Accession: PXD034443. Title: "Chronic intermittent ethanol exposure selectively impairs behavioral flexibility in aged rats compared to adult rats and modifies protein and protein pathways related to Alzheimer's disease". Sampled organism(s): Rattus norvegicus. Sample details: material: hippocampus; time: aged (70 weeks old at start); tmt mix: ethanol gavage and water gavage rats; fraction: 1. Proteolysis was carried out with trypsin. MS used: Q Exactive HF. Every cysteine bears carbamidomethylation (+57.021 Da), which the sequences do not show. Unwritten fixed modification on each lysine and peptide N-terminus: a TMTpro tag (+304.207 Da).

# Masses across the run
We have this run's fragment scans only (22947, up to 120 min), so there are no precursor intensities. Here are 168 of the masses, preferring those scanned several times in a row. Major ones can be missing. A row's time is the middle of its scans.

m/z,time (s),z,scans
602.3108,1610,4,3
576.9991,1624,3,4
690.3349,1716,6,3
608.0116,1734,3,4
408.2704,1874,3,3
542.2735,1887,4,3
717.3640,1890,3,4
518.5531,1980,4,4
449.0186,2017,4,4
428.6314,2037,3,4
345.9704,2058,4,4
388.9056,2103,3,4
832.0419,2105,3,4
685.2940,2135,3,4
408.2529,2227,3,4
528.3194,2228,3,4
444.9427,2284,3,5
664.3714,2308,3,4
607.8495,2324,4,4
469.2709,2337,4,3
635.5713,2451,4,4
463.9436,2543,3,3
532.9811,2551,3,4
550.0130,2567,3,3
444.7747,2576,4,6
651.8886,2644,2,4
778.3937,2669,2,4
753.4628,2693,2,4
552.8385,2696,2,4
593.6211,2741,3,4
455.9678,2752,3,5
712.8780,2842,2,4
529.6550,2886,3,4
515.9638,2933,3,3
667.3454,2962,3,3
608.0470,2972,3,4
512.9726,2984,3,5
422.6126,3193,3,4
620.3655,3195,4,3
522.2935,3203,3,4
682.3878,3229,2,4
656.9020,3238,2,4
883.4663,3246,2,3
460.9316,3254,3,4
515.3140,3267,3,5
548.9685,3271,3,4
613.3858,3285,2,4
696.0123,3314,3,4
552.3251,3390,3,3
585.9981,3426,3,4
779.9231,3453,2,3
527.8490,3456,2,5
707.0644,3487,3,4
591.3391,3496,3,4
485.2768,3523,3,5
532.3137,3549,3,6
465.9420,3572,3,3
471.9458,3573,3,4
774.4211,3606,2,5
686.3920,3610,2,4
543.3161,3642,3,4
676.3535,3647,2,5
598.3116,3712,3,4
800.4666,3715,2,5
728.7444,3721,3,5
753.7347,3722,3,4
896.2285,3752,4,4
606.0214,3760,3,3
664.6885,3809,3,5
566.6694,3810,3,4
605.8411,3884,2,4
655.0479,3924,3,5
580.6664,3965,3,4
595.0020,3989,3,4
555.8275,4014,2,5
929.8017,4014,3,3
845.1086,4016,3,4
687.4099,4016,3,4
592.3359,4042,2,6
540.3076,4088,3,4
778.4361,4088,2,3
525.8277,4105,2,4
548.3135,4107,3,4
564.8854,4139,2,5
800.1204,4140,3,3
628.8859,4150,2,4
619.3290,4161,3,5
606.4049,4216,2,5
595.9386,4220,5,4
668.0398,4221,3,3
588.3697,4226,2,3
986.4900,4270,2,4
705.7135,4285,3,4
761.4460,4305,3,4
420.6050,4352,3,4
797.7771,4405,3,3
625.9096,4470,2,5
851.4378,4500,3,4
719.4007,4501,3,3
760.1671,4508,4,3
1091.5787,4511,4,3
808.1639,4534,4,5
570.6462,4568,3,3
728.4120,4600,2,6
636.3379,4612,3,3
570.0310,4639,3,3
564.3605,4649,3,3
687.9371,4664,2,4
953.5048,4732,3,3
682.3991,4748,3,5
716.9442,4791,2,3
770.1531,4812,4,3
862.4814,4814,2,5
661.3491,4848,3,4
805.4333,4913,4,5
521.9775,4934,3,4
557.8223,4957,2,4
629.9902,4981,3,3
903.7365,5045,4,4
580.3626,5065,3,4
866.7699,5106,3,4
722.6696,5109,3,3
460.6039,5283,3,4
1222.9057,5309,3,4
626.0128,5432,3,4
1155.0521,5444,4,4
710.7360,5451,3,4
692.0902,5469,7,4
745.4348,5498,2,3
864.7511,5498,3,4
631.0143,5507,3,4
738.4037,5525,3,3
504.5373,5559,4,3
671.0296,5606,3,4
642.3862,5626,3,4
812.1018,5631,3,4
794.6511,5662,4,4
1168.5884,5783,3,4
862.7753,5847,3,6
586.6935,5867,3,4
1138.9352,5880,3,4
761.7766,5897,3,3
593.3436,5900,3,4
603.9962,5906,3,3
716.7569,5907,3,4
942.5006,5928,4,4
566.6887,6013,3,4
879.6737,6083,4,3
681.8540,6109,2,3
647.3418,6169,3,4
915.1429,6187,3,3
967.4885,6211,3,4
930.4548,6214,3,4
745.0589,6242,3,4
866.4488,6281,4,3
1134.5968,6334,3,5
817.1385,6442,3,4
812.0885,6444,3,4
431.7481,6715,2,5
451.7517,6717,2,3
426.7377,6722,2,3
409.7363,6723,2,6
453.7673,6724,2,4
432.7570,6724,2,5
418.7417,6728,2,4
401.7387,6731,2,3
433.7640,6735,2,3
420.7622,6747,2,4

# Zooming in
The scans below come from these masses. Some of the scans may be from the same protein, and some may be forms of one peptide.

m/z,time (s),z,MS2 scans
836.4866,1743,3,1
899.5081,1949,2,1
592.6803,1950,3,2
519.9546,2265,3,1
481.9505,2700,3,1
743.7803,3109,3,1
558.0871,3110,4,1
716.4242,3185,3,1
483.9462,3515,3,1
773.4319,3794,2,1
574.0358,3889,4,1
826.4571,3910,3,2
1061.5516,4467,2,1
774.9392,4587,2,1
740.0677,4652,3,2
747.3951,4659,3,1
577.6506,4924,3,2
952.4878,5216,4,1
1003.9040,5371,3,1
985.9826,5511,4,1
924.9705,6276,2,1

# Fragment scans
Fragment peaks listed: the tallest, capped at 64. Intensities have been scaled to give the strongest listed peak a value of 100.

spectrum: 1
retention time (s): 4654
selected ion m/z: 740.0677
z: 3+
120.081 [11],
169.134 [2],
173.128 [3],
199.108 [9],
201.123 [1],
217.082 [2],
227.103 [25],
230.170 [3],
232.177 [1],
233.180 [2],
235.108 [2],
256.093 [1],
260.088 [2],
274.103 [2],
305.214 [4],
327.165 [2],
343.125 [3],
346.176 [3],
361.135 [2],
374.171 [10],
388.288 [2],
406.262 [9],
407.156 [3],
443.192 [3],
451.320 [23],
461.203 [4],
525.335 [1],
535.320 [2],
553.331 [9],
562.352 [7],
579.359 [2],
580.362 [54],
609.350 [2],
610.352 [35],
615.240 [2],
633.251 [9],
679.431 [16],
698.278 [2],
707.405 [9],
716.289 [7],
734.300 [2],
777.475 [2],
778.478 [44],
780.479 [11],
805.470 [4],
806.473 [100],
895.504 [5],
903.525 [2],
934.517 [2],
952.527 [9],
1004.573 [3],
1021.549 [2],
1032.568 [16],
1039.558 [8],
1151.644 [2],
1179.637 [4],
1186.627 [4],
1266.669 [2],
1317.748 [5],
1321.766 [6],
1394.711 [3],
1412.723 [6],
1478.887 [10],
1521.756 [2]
Top hit: TFGPVPEFSGDTVEK (prob. 99%)
Protein: Lambda-crystallin homolog (Cryl1, Q811X6)
Ions assigned: 120.08 [immonium F], 173.13 [internal TV-CO], 199.11 [internal PE-CO], 201.12 [internal TV], 217.08 [internal DT], 227.10 [internal PE], 235.11 [internal FS], 256.09 [internal GDT-H2O], 260.09 [internal SGD], 274.10 [internal GDT], 305.21 [tag ion], 361.14 [internal SGDT], 374.17 [internal PEF], 406.26 [b1], 407.16 [internal FSGD], 451.32 [y1], 461.20 [internal PEFS], 525.34 [a2], 535.32 [b2-H2O], 553.33 [b2], 562.35 [y2-H2O], 580.36 [y2], 610.35 [b3], 633.25 [internal PEFSGD], 679.43 [y3], 707.41 [b4], 778.48 [a5], 780.48 [y4], 806.47 [b5], 895.50 [y5], 903.53 [b6], 934.52 [y6-H2O], 952.53 [y6], 1004.57 [a7], 1021.55 [y7-H2O], 1032.57 [b7], 1039.56 [y7], 1151.64 [a8], 1179.64 [b8], 1186.63 [y8], 1266.67 [b9], 1394.71 [y10-H2O], 1412.72 [y10], 1521.76 [b12-H2O]

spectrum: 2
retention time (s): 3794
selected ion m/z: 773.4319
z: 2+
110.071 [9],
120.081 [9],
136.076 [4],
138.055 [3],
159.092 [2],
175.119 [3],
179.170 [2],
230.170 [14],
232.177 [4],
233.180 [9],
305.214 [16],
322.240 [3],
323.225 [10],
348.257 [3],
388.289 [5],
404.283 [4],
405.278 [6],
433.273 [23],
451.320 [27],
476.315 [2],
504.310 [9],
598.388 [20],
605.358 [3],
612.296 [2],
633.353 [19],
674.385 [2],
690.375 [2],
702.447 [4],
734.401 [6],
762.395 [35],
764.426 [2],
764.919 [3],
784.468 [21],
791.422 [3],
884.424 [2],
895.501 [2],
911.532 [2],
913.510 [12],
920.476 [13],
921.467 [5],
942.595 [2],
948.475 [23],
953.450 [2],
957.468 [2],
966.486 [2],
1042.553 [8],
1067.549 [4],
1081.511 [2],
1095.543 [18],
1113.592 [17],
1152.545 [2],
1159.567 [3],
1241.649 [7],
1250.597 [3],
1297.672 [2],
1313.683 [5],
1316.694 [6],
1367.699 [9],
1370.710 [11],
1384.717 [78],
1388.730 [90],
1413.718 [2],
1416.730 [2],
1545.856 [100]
Top hit: QAEEWFK (prob. 99%)
Protein: Neurofilament medium polypeptide (Nefm, P12839)
Ions assigned: 120.08 [immonium F], 159.09 [immonium W], 305.21 [tag ion], 405.28 [a1], 433.27 [b1], 451.32 [y1], 476.32 [a2], 504.31 [b2], 598.39 [y2], 605.36 [a3], 633.35 [b3], 734.40 [a4], 762.40 [b4], 764.43 [p-H2O^2+], 764.92 [p-NH3^2+], 784.47 [y3], 895.50 [y4-H2O], 913.51 [y4], 920.48 [a5], 948.48 [b5], 1042.55 [y5], 1067.55 [a6], 1095.54 [b6], 1113.59 [y6], 1545.86 [p]

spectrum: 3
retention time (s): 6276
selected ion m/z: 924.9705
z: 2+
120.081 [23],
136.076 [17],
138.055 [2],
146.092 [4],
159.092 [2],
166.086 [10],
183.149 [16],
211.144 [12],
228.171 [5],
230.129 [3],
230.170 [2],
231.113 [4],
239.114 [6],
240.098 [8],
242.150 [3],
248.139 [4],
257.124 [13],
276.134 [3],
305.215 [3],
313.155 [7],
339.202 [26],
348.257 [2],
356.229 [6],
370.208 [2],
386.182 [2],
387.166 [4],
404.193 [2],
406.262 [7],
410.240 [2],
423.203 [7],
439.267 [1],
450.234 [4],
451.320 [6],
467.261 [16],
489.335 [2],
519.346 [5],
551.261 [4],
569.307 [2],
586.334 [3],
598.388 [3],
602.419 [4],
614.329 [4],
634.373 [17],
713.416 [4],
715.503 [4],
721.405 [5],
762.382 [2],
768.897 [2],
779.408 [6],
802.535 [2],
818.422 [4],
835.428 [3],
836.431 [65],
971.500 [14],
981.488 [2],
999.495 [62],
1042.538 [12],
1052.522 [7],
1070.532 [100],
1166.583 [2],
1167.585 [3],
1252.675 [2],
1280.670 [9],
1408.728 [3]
Top hit: TLDSDYAPLQQFF (prob. 99%)
Protein: Protein RUFY3 (Rufy3, Q5FVJ0)
Ions assigned: 120.08 [immonium F], 136.08 [immonium Y], 166.09 [y1], 183.15 [internal PL-CO], 211.14 [internal PL], 242.15 [internal LQ], 248.14 [internal QF-CO], 257.12 [internal QQ], 276.13 [internal QF], 305.22 [tag ion], 313.16 [y2], 339.20 [internal PLQ], 370.21 [internal LQQ], 404.19 [internal QQF], 406.26 [b1], 410.24 [internal APLQ], 423.20 [y3-H2O], 467.26 [internal PLQQ], 519.35 [b2], 551.26 [y4-H2O], 614.33 [internal PLQQF], 634.37 [b3], 721.41 [b4], 762.38 [y6-NH3], 779.41 [y6], 818.42 [b5-H2O], 836.43 [b5], 971.50 [a6], 981.49 [b6-H2O], 999.50 [b6], 1042.54 [a7], 1052.52 [b7-H2O], 1070.53 [b7], 1167.59 [b8], 1252.68 [a9], 1280.67 [b9], 1408.73 [b10]

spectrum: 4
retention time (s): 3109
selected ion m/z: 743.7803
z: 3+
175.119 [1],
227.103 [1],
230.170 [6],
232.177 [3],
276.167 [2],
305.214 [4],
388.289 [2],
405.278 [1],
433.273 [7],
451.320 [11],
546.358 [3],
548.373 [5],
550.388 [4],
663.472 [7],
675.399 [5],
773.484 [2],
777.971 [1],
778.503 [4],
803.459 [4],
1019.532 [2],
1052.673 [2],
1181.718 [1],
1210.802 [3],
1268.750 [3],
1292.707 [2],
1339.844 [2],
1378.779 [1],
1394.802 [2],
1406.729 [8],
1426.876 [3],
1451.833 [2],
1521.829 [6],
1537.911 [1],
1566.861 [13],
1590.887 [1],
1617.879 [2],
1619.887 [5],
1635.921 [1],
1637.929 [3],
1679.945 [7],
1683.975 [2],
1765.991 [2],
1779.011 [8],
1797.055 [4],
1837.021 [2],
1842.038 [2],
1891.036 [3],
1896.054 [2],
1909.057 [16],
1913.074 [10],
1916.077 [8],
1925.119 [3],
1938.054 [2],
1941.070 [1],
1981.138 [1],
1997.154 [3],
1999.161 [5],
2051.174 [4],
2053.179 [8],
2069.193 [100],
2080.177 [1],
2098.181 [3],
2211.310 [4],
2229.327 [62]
Top hit: QLEQSEKDLVK (prob. 99%)
Protein: Protein RUFY3 (Rufy3, Q5FVJ0)
Ions assigned: 305.21 [tag ion], 405.28 [a1], 433.27 [b1], 451.32 [y1], 546.36 [b2], 550.39 [y2], 663.47 [y3], 675.40 [b3], 777.97 [y8^2+], 778.50 [y4], 803.46 [b4], 1019.53 [b6], 1210.80 [y5], 1339.84 [y6], 1426.88 [y7], 1451.83 [b7], 1537.91 [y8-NH3], 1566.86 [b8], 1679.95 [b9], 1683.98 [y9], 1779.01 [b10], 1797.06 [y10], 2229.33 [p]

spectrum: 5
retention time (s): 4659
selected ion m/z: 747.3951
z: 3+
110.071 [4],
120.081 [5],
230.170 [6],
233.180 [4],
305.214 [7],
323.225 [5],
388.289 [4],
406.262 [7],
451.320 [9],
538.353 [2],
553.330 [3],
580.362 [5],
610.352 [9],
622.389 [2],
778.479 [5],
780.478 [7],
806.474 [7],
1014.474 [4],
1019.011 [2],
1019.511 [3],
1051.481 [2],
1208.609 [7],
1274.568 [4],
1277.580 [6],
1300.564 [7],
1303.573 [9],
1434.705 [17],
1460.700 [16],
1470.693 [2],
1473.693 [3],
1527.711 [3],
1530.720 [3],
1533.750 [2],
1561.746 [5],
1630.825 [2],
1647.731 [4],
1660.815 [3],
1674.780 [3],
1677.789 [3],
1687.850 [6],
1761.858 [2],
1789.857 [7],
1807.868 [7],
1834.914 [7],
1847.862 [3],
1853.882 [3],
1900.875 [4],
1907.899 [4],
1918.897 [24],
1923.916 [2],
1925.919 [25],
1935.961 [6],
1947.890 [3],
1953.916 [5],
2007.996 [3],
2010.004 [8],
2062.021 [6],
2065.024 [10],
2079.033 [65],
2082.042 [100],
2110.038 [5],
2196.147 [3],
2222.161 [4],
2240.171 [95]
Relative to scan 1, the neutral mass is about 21.98 Da heavier. The peaks in common include scan 1's b1, b2, b3, b5, y1, y2 and y4. Shifted by that mass: scan 1's y8 to 1208.61, y10 to 1434.71.
Top hit: TFGPVPEFSGDTVEK, carrying a sodium ion in place of a proton (+21.982 Da) at an undetermined site (prob. 90%)
Protein: Lambda-crystallin homolog (Cryl1, Q811X6)
Ions assigned: 120.08 [immonium F], 305.21 [tag ion], 406.26 [b1], 451.32 [y1], 553.33 [b2], 580.36 [y2], 610.35 [b3], 778.48 [a5], 780.48 [y4], 806.47 [b5], 1208.61 [y8], 1434.71 [y10], 1460.70 [b11], 1533.75 [a12], 1561.75 [b12], 1630.83 [y12], 1660.82 [b13], 1687.85 [y13], 1761.86 [a14], 1789.86 [b14], 1834.91 [y14], 2240.17 [p]

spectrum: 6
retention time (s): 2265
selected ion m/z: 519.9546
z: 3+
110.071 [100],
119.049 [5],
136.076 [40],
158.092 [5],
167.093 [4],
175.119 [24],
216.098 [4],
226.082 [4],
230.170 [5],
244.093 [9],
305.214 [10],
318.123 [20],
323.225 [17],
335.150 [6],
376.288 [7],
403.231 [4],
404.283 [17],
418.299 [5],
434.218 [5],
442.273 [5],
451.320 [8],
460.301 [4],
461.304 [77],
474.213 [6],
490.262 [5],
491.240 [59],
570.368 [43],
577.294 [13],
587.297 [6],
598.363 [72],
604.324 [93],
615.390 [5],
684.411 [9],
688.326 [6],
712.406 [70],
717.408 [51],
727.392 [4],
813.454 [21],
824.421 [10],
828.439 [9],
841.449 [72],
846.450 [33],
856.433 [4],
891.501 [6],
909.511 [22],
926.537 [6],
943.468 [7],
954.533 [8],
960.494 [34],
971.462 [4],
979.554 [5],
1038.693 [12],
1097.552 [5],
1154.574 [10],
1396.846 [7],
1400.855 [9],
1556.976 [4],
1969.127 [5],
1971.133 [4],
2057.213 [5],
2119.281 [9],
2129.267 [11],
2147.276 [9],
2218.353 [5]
Top hit: VGHNEIIGVCR (prob. 99%)
Protein: Synaptotagmin-6 (Syt6, Q62746)
Ions assigned: 110.07 [immonium H], 158.09 [y1-NH3], 175.12 [y1], 216.10 [internal NE-CO], 226.08 [internal NE-H2O], 244.09 [internal NE], 305.21 [tag ion], 318.12 [y2-NH3], 335.15 [y2], 376.29 [a1], 404.28 [b1], 434.22 [y3], 461.30 [b2], 474.21 [y4-NH3], 491.24 [y4], 570.37 [a3], 587.30 [y5-NH3], 598.36 [b3], 604.32 [y5], 684.41 [a4], 712.41 [b4], 717.41 [y6], 813.45 [a5], 824.42 [b5-NH3], 828.44 [y7-H2O], 841.45 [b5], 846.45 [y7], 926.54 [a6], 943.47 [y8-NH3], 954.53 [b6], 960.49 [y8], 1097.55 [y9], 1154.57 [y10]

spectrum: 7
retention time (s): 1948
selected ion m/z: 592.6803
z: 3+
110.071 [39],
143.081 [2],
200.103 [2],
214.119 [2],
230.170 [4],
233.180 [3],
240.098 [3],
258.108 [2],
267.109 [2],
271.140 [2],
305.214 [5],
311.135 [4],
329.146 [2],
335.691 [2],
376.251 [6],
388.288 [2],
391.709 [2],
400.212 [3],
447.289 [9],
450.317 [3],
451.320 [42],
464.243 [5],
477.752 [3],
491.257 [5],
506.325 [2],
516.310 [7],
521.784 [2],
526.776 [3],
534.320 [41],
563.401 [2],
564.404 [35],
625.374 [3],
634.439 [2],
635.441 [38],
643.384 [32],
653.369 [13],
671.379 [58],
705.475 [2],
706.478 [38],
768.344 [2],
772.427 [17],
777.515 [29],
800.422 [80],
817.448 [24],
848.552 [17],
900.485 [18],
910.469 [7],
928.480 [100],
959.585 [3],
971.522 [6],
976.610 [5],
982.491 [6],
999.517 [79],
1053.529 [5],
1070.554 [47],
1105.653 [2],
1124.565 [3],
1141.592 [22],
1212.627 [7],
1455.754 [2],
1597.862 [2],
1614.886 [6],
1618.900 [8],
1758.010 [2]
Top hit: AASHEQAAAALK (prob. 99%)
Protein: Disks large homolog 1 (Dlg1, Q62696)
Ions assigned: 110.07 [immonium H], 143.08 [internal AA], 200.10 [internal QA], 214.12 [internal AAA], 240.10 [internal EQ-H2O], 258.11 [internal EQ], 267.11 [internal HE], 271.14 [internal QAA], 305.21 [tag ion], 311.14 [internal EQA-H2O], 329.15 [internal EQA], 376.25 [b1], 391.71 [b5-H2O^2+], 447.29 [b2], 451.32 [y1], 491.26 [b7-H2O^2+], 506.33 [a3], 516.31 [b3-H2O], 526.78 [b8-H2O^2+], 534.32 [b3], 564.40 [y2], 635.44 [y3], 643.38 [a4], 653.37 [b4-H2O], 671.38 [b4], 706.48 [y4], 772.43 [a5], 777.52 [y5], 800.42 [b5], 848.55 [y6], 900.49 [a6], 910.47 [b6-H2O], 928.48 [b6], 959.59 [y7-NH3], 971.52 [a7], 976.61 [y7], 982.49 [b7-NH3], 999.52 [b7], 1053.53 [b8-NH3], 1070.55 [b8], 1105.65 [y8], 1124.57 [b9-NH3], 1141.59 [b9], 1212.63 [b10]

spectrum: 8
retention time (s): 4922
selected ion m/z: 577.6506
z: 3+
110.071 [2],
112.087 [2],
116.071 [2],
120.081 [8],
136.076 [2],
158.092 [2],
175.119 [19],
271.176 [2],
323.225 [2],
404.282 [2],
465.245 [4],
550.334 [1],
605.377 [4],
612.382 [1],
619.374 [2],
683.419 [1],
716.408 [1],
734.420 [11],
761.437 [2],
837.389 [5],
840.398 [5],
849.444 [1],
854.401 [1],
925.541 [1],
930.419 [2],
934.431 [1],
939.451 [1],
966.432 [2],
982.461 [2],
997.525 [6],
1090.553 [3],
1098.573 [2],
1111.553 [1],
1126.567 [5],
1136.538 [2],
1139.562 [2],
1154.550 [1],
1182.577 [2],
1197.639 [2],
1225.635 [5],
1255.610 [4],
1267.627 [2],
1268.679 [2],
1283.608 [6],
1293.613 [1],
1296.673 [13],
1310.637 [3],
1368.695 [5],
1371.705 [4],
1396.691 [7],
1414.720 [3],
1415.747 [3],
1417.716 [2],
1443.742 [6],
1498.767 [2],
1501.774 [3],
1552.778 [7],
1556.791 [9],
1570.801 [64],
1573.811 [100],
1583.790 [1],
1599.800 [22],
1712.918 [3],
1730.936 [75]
Top hit: VQSLQDEVAFLR, carrying a sodium ion in place of a proton (+21.982 Da) at an undetermined site (prob. 90%)
Protein: Neurofilament medium polypeptide (Nefm, P12839)
Ions assigned: 112.09 [immonium R-NH3], 120.08 [immonium F], 158.09 [y1-NH3], 175.12 [y1], 271.18 [y2-NH3], 404.28 [b1], 605.38 [y5], 619.37 [b3], 716.41 [y6-H2O], 734.42 [y6], 854.40 [y7-NH3], 982.46 [y8-NH3], 997.53 [b6], 1098.57 [a7], 1126.57 [b7], 1182.58 [y10-NH3], 1197.64 [a8], 1225.64 [b8], 1268.68 [a9], 1296.67 [b9], 1310.64 [y11-NH3], 1415.75 [a10], 1443.74 [b10], 1730.94 [p]

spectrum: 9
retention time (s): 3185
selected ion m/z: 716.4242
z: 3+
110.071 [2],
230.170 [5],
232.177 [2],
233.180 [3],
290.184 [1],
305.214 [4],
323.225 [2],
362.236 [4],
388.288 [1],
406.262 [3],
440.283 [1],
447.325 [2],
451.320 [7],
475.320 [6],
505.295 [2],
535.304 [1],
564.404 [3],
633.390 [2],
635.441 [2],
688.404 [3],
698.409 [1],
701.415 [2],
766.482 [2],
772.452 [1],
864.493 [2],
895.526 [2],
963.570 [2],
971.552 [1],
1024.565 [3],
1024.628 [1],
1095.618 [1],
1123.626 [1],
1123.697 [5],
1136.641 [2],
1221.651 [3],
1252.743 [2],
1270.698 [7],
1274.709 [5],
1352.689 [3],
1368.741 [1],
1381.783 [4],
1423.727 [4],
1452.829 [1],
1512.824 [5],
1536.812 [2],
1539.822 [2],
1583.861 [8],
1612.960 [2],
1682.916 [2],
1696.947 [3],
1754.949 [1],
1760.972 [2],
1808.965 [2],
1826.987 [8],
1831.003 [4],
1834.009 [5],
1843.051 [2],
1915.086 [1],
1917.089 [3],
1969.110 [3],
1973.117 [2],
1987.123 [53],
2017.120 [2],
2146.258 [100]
Top hit: TEGKVEEMAIK (prob. 99%)
Protein: Neurofilament medium polypeptide (Nefm, P12839)
Ions assigned: 305.21 [tag ion], 406.26 [b1], 451.32 [y1], 535.30 [b2], 564.40 [y2], 635.44 [y3], 766.48 [y4], 895.53 [y5], 1024.57 [y6], 1024.63 [b4], 1123.63 [y7], 1123.70 [b5], 1252.74 [b6], 1381.78 [b7], 1512.82 [b8], 1583.86 [b9], 1612.96 [y9], 1696.95 [b10]

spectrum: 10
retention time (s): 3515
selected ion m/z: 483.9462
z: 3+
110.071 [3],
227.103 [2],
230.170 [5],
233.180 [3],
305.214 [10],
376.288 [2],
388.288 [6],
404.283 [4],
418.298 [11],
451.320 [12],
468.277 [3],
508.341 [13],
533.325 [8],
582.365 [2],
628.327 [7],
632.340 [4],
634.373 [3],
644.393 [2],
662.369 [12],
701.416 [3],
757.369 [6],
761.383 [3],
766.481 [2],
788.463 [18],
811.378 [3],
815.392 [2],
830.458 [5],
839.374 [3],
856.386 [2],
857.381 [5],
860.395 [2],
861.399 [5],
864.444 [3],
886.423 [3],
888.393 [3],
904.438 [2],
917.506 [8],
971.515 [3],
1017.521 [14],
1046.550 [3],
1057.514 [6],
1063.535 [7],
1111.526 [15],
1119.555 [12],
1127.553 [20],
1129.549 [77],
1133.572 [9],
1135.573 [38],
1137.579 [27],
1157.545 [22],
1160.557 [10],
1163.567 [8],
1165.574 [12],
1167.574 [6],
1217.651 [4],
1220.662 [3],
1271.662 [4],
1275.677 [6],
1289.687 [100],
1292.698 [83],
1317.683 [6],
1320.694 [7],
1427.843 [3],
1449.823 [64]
Top hit: VEEMAIK, carrying a sodium ion in place of a proton (+21.982 Da) at an undetermined site (prob. 40%)
Protein: Neurofilament medium polypeptide (Nefm, P12839), if the peptide is right
Ions assigned: 305.21 [tag ion], 376.29 [a1], 404.28 [b1], 451.32 [y1], 533.33 [b2], 766.48 [y4], 815.39 [b4], 886.42 [b5], 917.51 [y5], 1046.55 [y6], 1449.82 [p]

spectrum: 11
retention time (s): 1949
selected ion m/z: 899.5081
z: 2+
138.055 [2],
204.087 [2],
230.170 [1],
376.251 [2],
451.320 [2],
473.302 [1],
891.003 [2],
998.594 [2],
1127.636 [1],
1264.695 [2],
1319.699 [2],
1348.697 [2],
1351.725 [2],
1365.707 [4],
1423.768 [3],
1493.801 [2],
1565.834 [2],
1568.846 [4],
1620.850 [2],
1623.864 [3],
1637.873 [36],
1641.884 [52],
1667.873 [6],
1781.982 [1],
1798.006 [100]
Top hit: AASHEQAAAALK with a sodium ion in place of a proton (+21.982 Da); the site is not settled (prob. 40%)
Protein: Disks large homolog 1 (Dlg1, Q62696), if the peptide is right
Ions assigned: 376.25 [b1], 451.32 [y1], 1127.64 [y8], 1264.70 [y9], 1351.73 [y10], 1798.01 [p]

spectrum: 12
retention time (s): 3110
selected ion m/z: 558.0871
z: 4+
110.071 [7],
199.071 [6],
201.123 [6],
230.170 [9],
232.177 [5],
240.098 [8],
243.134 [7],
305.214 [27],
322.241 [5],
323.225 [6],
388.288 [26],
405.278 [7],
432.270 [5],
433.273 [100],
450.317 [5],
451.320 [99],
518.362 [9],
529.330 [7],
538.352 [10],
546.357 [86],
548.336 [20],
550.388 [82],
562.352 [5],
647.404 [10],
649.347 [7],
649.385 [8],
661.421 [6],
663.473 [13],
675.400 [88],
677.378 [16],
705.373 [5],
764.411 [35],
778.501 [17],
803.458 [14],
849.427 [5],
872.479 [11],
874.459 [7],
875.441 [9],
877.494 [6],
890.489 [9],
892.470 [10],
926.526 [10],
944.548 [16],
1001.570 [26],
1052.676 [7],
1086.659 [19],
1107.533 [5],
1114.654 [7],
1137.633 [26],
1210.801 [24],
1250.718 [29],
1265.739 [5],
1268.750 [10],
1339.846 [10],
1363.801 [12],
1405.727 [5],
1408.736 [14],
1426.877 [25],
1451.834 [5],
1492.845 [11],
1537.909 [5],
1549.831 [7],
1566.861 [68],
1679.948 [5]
Same neutral mass as scan 4, at another charge and at about the same time. The peaks in common include scan 4's b9, y1, y2, y3, y4, y5, y6 and y7.
Top hit: QLEQSEKDLVK (prob. 99%)
Protein: Protein RUFY3 (Rufy3, Q5FVJ0)
Ions assigned: 243.13 [internal LE], 305.21 [tag ion], 405.28 [a1], 433.27 [b1], 451.32 [y1], 518.36 [a2], 529.33 [b2-NH3], 546.36 [b2], 548.34 [internal KD], 550.39 [y2], 562.35 [internal EK], 647.40 [a3], 649.39 [internal SEK], 661.42 [y6-H2O^2+], 663.47 [y3], 675.40 [b3], 677.38 [internal EKD], 764.41 [internal SEKD], 778.50 [y4], 803.46 [b4], 872.48 [b5-H2O], 890.49 [b5], 1210.80 [y5], 1339.85 [y6], 1426.88 [y7], 1451.83 [b7], 1537.91 [y8-NH3], 1549.83 [b8-NH3], 1566.86 [b8], 1679.95 [b9]
Likely co-fragmented peptide: HRPEALELLEAQSK, 4+, precursor 558.08. Ions: 538.35 [y2], 1137.63 [b7], 1250.72 [b8], 1363.80 [b9], 1492.85 [b10]

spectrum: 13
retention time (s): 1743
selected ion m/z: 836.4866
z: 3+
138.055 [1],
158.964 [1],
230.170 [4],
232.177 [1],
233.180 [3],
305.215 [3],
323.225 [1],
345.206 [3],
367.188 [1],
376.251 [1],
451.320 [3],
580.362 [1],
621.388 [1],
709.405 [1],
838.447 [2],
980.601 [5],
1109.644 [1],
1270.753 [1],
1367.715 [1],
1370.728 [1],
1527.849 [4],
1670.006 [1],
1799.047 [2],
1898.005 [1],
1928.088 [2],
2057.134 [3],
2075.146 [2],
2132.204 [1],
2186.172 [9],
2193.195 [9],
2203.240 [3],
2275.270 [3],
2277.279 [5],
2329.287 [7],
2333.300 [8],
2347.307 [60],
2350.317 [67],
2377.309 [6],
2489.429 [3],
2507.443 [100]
Top hit: AGKDEQKEEEK (prob. 90%)
Protein: Neurofilament medium polypeptide (Nefm, P12839)
Ions assigned: 305.22 [tag ion], 376.25 [b1], 451.32 [y1], 580.36 [y2], 709.41 [y3], 838.45 [y4], 980.60 [b4], 1109.64 [b5], 1270.75 [y5], 1527.85 [y7], 1670.01 [b7], 1799.05 [b8], 1928.09 [b9], 2057.13 [b10], 2132.20 [y10], 2507.44 [p]

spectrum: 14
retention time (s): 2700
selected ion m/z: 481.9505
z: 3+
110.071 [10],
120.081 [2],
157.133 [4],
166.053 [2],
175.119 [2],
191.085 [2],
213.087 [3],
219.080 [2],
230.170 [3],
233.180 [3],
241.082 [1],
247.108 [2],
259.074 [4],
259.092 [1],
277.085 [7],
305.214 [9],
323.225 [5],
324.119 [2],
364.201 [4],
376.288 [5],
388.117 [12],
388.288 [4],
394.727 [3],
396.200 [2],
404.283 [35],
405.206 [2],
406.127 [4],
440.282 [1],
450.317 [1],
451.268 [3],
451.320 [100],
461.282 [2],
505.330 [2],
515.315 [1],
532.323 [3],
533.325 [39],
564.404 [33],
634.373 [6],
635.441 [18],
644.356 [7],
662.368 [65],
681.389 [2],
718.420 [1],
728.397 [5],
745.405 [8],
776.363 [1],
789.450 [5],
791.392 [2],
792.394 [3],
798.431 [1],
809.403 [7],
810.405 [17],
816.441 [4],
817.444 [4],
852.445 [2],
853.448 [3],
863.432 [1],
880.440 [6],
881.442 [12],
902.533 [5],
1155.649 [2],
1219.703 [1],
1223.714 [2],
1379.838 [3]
Relative to scan 9, this peptide measures about 703.42 Da lighter. Recurring here: scan 9's y1, y2 and y3. Shifted by that mass: that scan's b8 to 809.40 (b4 here), b9 to 880.44 (b5 here).
Top hit: VEEM(+15.99)AIK (prob. 95%)
Protein: Neurofilament medium polypeptide (Nefm, P12839)
Ions assigned: 191.09 [internal M(+15.99)A-CO], 219.08 [internal M(+15.99)A], 241.08 [internal EE-H2O], 259.07 [internal EM(+15.99)-H2O], 259.09 [internal EE], 277.09 [internal EM(+15.99)], 305.21 [tag ion], 376.29 [a1], 388.12 [internal EEM(+15.99)-H2O], 404.28 [b1], 406.13 [internal EEM(+15.99)], 451.32 [y1], 505.33 [a2], 515.32 [b2-H2O], 533.33 [b2], 564.40 [y2], 634.37 [a3], 635.44 [y3], 644.36 [b3-H2O], 662.37 [b3], 745.41 [b4-CH4SO], 791.39 [b4-H2O], 809.40 [b4], 816.44 [b5-CH4SO], 817.44 [b5-CH4SO isotope], 852.45 [a5], 880.44 [b5]

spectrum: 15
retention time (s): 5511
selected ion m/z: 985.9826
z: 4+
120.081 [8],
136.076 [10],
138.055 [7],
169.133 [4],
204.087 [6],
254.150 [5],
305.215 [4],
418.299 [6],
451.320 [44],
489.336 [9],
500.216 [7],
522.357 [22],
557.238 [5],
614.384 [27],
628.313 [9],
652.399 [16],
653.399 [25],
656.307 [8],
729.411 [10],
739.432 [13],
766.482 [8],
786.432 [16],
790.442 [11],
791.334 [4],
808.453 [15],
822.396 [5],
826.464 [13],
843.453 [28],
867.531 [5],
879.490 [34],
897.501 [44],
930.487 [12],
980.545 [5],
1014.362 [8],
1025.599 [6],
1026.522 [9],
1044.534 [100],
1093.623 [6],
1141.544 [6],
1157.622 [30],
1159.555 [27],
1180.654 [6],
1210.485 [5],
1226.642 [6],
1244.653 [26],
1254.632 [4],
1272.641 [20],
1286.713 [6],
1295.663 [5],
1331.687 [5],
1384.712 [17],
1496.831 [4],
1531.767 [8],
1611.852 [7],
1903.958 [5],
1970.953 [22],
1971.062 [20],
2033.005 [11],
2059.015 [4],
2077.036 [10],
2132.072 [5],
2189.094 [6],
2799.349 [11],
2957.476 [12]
Top hit: LAYSSAM(+15.99)LSSAESSLDFSQSSSLLNGGSGGDYK (prob. 99%)
Protein: Neurofilament medium polypeptide (Nefm, P12839)
Ions assigned: 120.08 [immonium F], 136.08 [immonium Y], 305.22 [tag ion], 418.30 [b1], 451.32 [y1], 489.34 [b2], 614.38 [y2], 652.40 [b3], 729.41 [y3], 739.43 [b4], 786.43 [y4], 808.45 [b5-H2O], 826.46 [b5], 843.45 [y5], 879.49 [b6-H2O], 897.50 [b6], 930.49 [y6], 1026.52 [b7-H2O], 1044.53 [b7], 1093.62 [b8-CH4SO], 1141.54 [y9-NH3], 1157.62 [b8], 1180.65 [b9-CH4SO], 1226.64 [b9-H2O], 1244.65 [b9], 1254.63 [y10-NH3], 1331.69 [b10], 1531.77 [b12]

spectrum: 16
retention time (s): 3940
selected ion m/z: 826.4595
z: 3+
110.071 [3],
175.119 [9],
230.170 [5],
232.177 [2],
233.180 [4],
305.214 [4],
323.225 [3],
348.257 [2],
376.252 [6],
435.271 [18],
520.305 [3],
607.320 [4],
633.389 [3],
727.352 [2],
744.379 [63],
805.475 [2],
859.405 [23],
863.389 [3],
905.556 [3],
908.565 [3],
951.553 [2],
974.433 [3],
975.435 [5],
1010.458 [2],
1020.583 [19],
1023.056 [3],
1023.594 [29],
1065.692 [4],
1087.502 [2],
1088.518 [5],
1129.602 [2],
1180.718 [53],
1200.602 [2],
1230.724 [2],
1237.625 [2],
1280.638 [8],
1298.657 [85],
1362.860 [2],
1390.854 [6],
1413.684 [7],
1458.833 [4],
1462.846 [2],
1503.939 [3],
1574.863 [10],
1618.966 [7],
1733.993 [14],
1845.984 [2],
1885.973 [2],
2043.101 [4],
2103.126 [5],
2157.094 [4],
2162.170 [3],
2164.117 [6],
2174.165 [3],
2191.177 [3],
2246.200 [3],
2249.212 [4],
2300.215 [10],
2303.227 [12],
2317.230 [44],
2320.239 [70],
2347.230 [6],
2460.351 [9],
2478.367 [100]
Top hit: AGSLKDPLLDDHGDFIR (prob. 99%)
Protein: Unconventional myosin-VI (Myo6, A0A8I6ACM8)
Ions assigned: 110.07 [immonium H], 175.12 [y1], 305.21 [tag ion], 348.26 [a1], 376.25 [b1], 435.27 [y3], 520.31 [b3], 607.32 [y5], 633.39 [b4], 727.35 [y6-NH3], 744.38 [y6], 859.41 [y7], 974.43 [y8], 1023.06 [y15^2+], 1065.69 [b5], 1180.72 [b6], 1200.60 [y10], 1280.64 [y11-NH3], 1362.86 [a8], 1390.85 [b8], 1503.94 [b9], 1618.97 [b10], 1733.99 [b11], 2043.10 [b14]

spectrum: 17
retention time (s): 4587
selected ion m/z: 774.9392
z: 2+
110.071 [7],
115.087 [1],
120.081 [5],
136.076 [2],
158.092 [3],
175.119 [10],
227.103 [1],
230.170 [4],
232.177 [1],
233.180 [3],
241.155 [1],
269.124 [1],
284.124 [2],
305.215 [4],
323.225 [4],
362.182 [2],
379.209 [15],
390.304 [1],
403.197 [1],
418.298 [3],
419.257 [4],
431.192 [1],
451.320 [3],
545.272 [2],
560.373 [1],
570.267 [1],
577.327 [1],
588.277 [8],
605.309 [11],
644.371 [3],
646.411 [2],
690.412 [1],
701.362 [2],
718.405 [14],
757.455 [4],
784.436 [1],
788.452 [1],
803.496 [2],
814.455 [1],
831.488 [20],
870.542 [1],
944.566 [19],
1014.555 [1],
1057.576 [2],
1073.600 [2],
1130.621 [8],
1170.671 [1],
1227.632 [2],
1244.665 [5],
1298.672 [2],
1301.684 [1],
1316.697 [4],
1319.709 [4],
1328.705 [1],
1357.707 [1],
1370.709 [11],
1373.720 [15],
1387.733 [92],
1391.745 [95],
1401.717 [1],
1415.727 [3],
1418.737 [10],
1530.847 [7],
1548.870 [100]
Top hit: NGELLLPEGFR (prob. 99%)
Protein: Potassium channel tetramerization domain containing 4 (Kctd4, D3ZXL9)
Ions assigned: 120.08 [immonium F], 158.09 [y1-NH3], 175.12 [y1], 284.12 [internal PEG], 305.22 [tag ion], 362.18 [y3-NH3], 379.21 [y3], 419.26 [b1], 431.19 [internal PEGF], 577.33 [a3], 588.28 [y5-NH3], 690.41 [a4], 701.36 [y6-NH3], 718.41 [b4], 803.50 [a5], 814.46 [b5-NH3], 831.49 [b5], 944.57 [b6], 1073.60 [y9], 1130.62 [y10], 1170.67 [b8], 1548.87 [p]

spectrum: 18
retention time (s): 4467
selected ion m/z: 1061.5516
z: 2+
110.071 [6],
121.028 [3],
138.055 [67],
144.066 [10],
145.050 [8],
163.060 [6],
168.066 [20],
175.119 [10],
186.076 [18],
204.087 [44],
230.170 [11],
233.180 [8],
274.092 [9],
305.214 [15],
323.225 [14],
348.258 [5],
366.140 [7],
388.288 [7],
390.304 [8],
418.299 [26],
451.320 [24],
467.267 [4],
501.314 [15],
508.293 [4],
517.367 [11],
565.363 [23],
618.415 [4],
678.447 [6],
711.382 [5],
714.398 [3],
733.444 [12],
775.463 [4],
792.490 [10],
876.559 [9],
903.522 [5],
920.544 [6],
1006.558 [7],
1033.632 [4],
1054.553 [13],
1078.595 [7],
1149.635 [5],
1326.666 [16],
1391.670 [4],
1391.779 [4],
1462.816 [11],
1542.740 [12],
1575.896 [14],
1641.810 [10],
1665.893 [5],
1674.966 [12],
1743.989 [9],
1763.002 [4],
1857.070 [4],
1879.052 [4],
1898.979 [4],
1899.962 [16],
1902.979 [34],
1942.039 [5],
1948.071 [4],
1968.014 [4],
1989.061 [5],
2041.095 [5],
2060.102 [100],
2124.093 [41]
Top hit: LVTDCIAAM(+15.99)NPDNVLR (prob. 90%)
Protein: 3'(2'),5'-bisphosphate nucleotidase 1 (Bpnt1, Q9Z1N4)
Ions assigned: 175.12 [y1], 305.21 [tag ion], 390.30 [a1], 418.30 [b1], 501.31 [y4], 517.37 [b2], 618.42 [b3], 733.44 [b4], 1006.56 [b6]

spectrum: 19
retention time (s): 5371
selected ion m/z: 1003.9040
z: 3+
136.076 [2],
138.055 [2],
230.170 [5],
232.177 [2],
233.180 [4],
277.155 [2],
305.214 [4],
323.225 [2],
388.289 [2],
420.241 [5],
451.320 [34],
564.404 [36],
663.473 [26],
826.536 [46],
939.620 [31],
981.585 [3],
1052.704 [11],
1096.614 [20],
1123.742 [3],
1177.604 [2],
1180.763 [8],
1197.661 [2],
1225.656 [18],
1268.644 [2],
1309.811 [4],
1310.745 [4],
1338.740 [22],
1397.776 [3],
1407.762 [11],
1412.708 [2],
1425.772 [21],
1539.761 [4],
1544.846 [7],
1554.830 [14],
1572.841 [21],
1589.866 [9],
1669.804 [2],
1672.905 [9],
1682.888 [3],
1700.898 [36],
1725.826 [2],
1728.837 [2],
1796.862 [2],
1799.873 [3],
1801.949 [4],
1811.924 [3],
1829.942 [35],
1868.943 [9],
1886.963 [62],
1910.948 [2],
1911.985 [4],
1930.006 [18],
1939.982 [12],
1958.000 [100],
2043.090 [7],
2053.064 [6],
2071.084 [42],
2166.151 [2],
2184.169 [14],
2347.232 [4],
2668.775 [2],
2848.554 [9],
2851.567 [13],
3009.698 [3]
Top hit: DKEDELSFQEGAIIYVIK (prob. 99%)
Protein: a variant or close relative of Abl interactor 1 (Abi1, Q9QZM5)
Ions assigned: 136.08 [immonium Y], 277.16 [internal IY], 305.21 [tag ion], 420.24 [b1], 451.32 [y1], 564.40 [y2], 663.47 [y3], 826.54 [y4], 939.62 [y5], 981.59 [b3], 1052.70 [y6], 1096.61 [b4], 1123.74 [y7], 1180.76 [y8], 1197.66 [a5], 1225.66 [b5], 1309.81 [y9], 1310.75 [a6], 1338.74 [b6], 1397.78 [a7], 1407.76 [b7-H2O], 1425.77 [b7], 1544.85 [a8], 1554.83 [b8-H2O], 1572.84 [b8], 1672.91 [a9], 1682.89 [b9-H2O], 1700.90 [b9], 1801.95 [a10], 1811.92 [b10-H2O], 1829.94 [b10], 1868.94 [b11-H2O], 1886.96 [b11], 1930.01 [a12], 1939.98 [b12-H2O], 1958.00 [b12], 2043.09 [a13], 2053.06 [b13-H2O], 2071.08 [b13], 2166.15 [b14-H2O], 2184.17 [b14], 2347.23 [b15], 3009.70 [p]

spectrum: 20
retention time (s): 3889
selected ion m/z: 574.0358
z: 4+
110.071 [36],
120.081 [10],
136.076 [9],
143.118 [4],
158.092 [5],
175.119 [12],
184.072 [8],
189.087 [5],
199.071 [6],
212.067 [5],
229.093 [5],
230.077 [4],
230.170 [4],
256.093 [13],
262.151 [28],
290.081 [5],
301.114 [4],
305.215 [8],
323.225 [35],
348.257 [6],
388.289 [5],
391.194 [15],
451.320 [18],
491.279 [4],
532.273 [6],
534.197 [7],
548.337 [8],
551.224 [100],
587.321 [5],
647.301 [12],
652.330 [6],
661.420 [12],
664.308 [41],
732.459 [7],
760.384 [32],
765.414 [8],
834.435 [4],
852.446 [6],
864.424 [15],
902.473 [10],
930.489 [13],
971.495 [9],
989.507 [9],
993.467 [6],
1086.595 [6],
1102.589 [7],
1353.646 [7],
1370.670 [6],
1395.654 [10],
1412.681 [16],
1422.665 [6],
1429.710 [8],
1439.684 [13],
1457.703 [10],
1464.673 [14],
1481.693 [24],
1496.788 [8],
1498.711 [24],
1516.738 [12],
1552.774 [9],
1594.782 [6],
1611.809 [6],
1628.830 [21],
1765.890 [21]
Top hit: NNDALHMSLESLICESR (prob. 99%)
Protein: Unconventional myosin-VI (Myo6, A0A8I6ACM8)
Ions assigned: 110.07 [immonium H], 158.09 [y1-NH3], 175.12 [y1], 230.08 [internal ND], 262.15 [y2], 290.08 [internal CE], 301.11 [internal NDA], 305.22 [tag ion], 391.19 [y3], 534.20 [y4-NH3], 551.22 [y4], 664.31 [y5], 864.42 [y7], 993.47 [y8], 1412.68 [b10-NH3], 1429.71 [b10], 1516.74 [b11], 1611.81 [b12-H2O]

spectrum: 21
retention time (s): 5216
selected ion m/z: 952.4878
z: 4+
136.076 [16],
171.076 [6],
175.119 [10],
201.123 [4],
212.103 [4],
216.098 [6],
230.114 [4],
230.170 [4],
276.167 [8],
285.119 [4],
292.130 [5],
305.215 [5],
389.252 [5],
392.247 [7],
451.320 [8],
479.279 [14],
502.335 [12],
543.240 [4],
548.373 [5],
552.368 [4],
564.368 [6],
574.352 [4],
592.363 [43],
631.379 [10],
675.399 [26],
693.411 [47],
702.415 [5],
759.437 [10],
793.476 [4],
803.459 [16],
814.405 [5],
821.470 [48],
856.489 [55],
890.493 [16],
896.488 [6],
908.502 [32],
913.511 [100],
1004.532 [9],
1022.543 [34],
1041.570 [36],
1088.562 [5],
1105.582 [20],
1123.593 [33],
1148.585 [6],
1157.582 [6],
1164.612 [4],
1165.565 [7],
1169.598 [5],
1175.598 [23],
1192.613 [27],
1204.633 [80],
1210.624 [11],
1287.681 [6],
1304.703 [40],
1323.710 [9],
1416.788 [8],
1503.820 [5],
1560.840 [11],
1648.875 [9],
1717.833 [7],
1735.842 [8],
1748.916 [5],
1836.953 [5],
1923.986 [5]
Top hit: SSLTQSNTSLGSDSTLSSTSGSLVYQGPGAELLTR as its M+1 isotope (prob. 99%)
Protein: Rab11 family-interacting protein 5 (Rab11fip5, A0A0G2K1W1)
Ions assigned: 136.08 [immonium Y], 175.12 [y1], 201.12 [internal SL], 212.10 [internal GPG], 216.10 [internal QS], 230.11 [internal TQ], 276.17 [y2], 292.13 [internal YQ], 305.22 [tag ion], 389.25 [y3], 392.25 [b1], 479.28 [b2], 502.34 [y4], 564.37 [a3], 574.35 [b3-H2O], 592.36 [b3], 631.38 [y5], 675.40 [b4-H2O], 693.41 [b4], 702.42 [y6], 759.44 [y7], 793.48 [a5], 803.46 [b5-H2O], 821.47 [b5], 856.49 [y8], 890.49 [b6-H2O], 896.49 [y9-NH3], 908.50 [b6], 913.51 [y9], 1004.53 [b7-H2O], 1022.54 [b7], 1041.57 [y10], 1105.58 [b8-H2O], 1123.59 [b8], 1192.61 [b9-H2O], 1204.63 [y11], 1210.62 [b9], 1323.71 [b10], 1416.79 [y13], 1503.82 [y14], 1560.84 [y15], 1748.92 [y17]

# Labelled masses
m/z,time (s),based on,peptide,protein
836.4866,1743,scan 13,AGKDEQKEEEK,Nefm
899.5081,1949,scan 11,"AASHEQAAAALK and a sodium ion in place of a proton (+21.982 Da), position not fixed by the fragments (only a guess)","Dlg1, if the peptide is right"
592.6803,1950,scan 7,AASHEQAAAALK,Dlg1
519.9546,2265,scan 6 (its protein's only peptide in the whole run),VGHNEIIGVCR,Syt6 (rests on one peptide)
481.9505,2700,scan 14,VEEM(+15.99)AIK,Nefm
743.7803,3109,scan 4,QLEQSEKDLVK,Rufy3
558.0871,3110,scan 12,QLEQSEKDLVK,Rufy3
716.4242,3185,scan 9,TEGKVEEMAIK,Nefm
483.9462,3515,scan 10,VEEMAIK with a sodium ion in place of a proton (+21.982 Da); the site is not settled (only a guess),"Nefm, if the peptide is right"
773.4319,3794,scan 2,QAEEWFK,Nefm
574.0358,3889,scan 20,NNDALHMSLESLICESR,Myo6
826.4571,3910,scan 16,AGSLKDPLLDDHGDFIR,Myo6
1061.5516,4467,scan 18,LVTDCIAAM(+15.99)NPDNVLR,Bpnt1
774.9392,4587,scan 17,NGELLLPEGFR,Kctd4
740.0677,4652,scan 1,TFGPVPEFSGDTVEK,Cryl1
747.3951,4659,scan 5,"TFGPVPEFSGDTVEK and a sodium ion in place of a proton (+21.982 Da), position not fixed by the fragments",Cryl1
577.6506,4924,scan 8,VQSLQDEVAFLR with a sodium ion in place of a proton (+21.982 Da); the site is not settled,Nefm
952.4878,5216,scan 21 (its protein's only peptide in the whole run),SSLTQSNTSLGSDSTLSSTSGSLVYQGPGAELLTR as its M+1 isotope,Rab11fip5 (rests on one peptide)
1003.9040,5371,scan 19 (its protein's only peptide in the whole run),DKEDELSFQEGAIIYVIK,a variant or close relative of Abi1 (rests on one peptide)
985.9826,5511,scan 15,LAYSSAM(+15.99)LSSAESSLDFSQSSSLLNGGSGGDYK,Nefm
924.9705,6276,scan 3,TLDSDYAPLQQFF,Rufy3

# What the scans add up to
- Scans 2, 8, 9, 13, 14 and 15: 6 peptides of Neurofilament medium polypeptide (Nefm, P12839). These scans cover residues 62-94, 223-234, 286-292, 581-591 and 622-632 of its 846 residues. Scan 10 may belong here too.
- Scans 3, 4 and 12: 2 peptides of Protein RUFY3 (Rufy3, Q5FVJ0). These scans cover residues 93-105 and 442-452 of its 469 residues.
- Scans 16 and 20: 2 peptides of Unconventional myosin-VI (Myo6, A0A8I6ACM8). These scans cover residues 303-319 and 597-613 of its 1294 residues.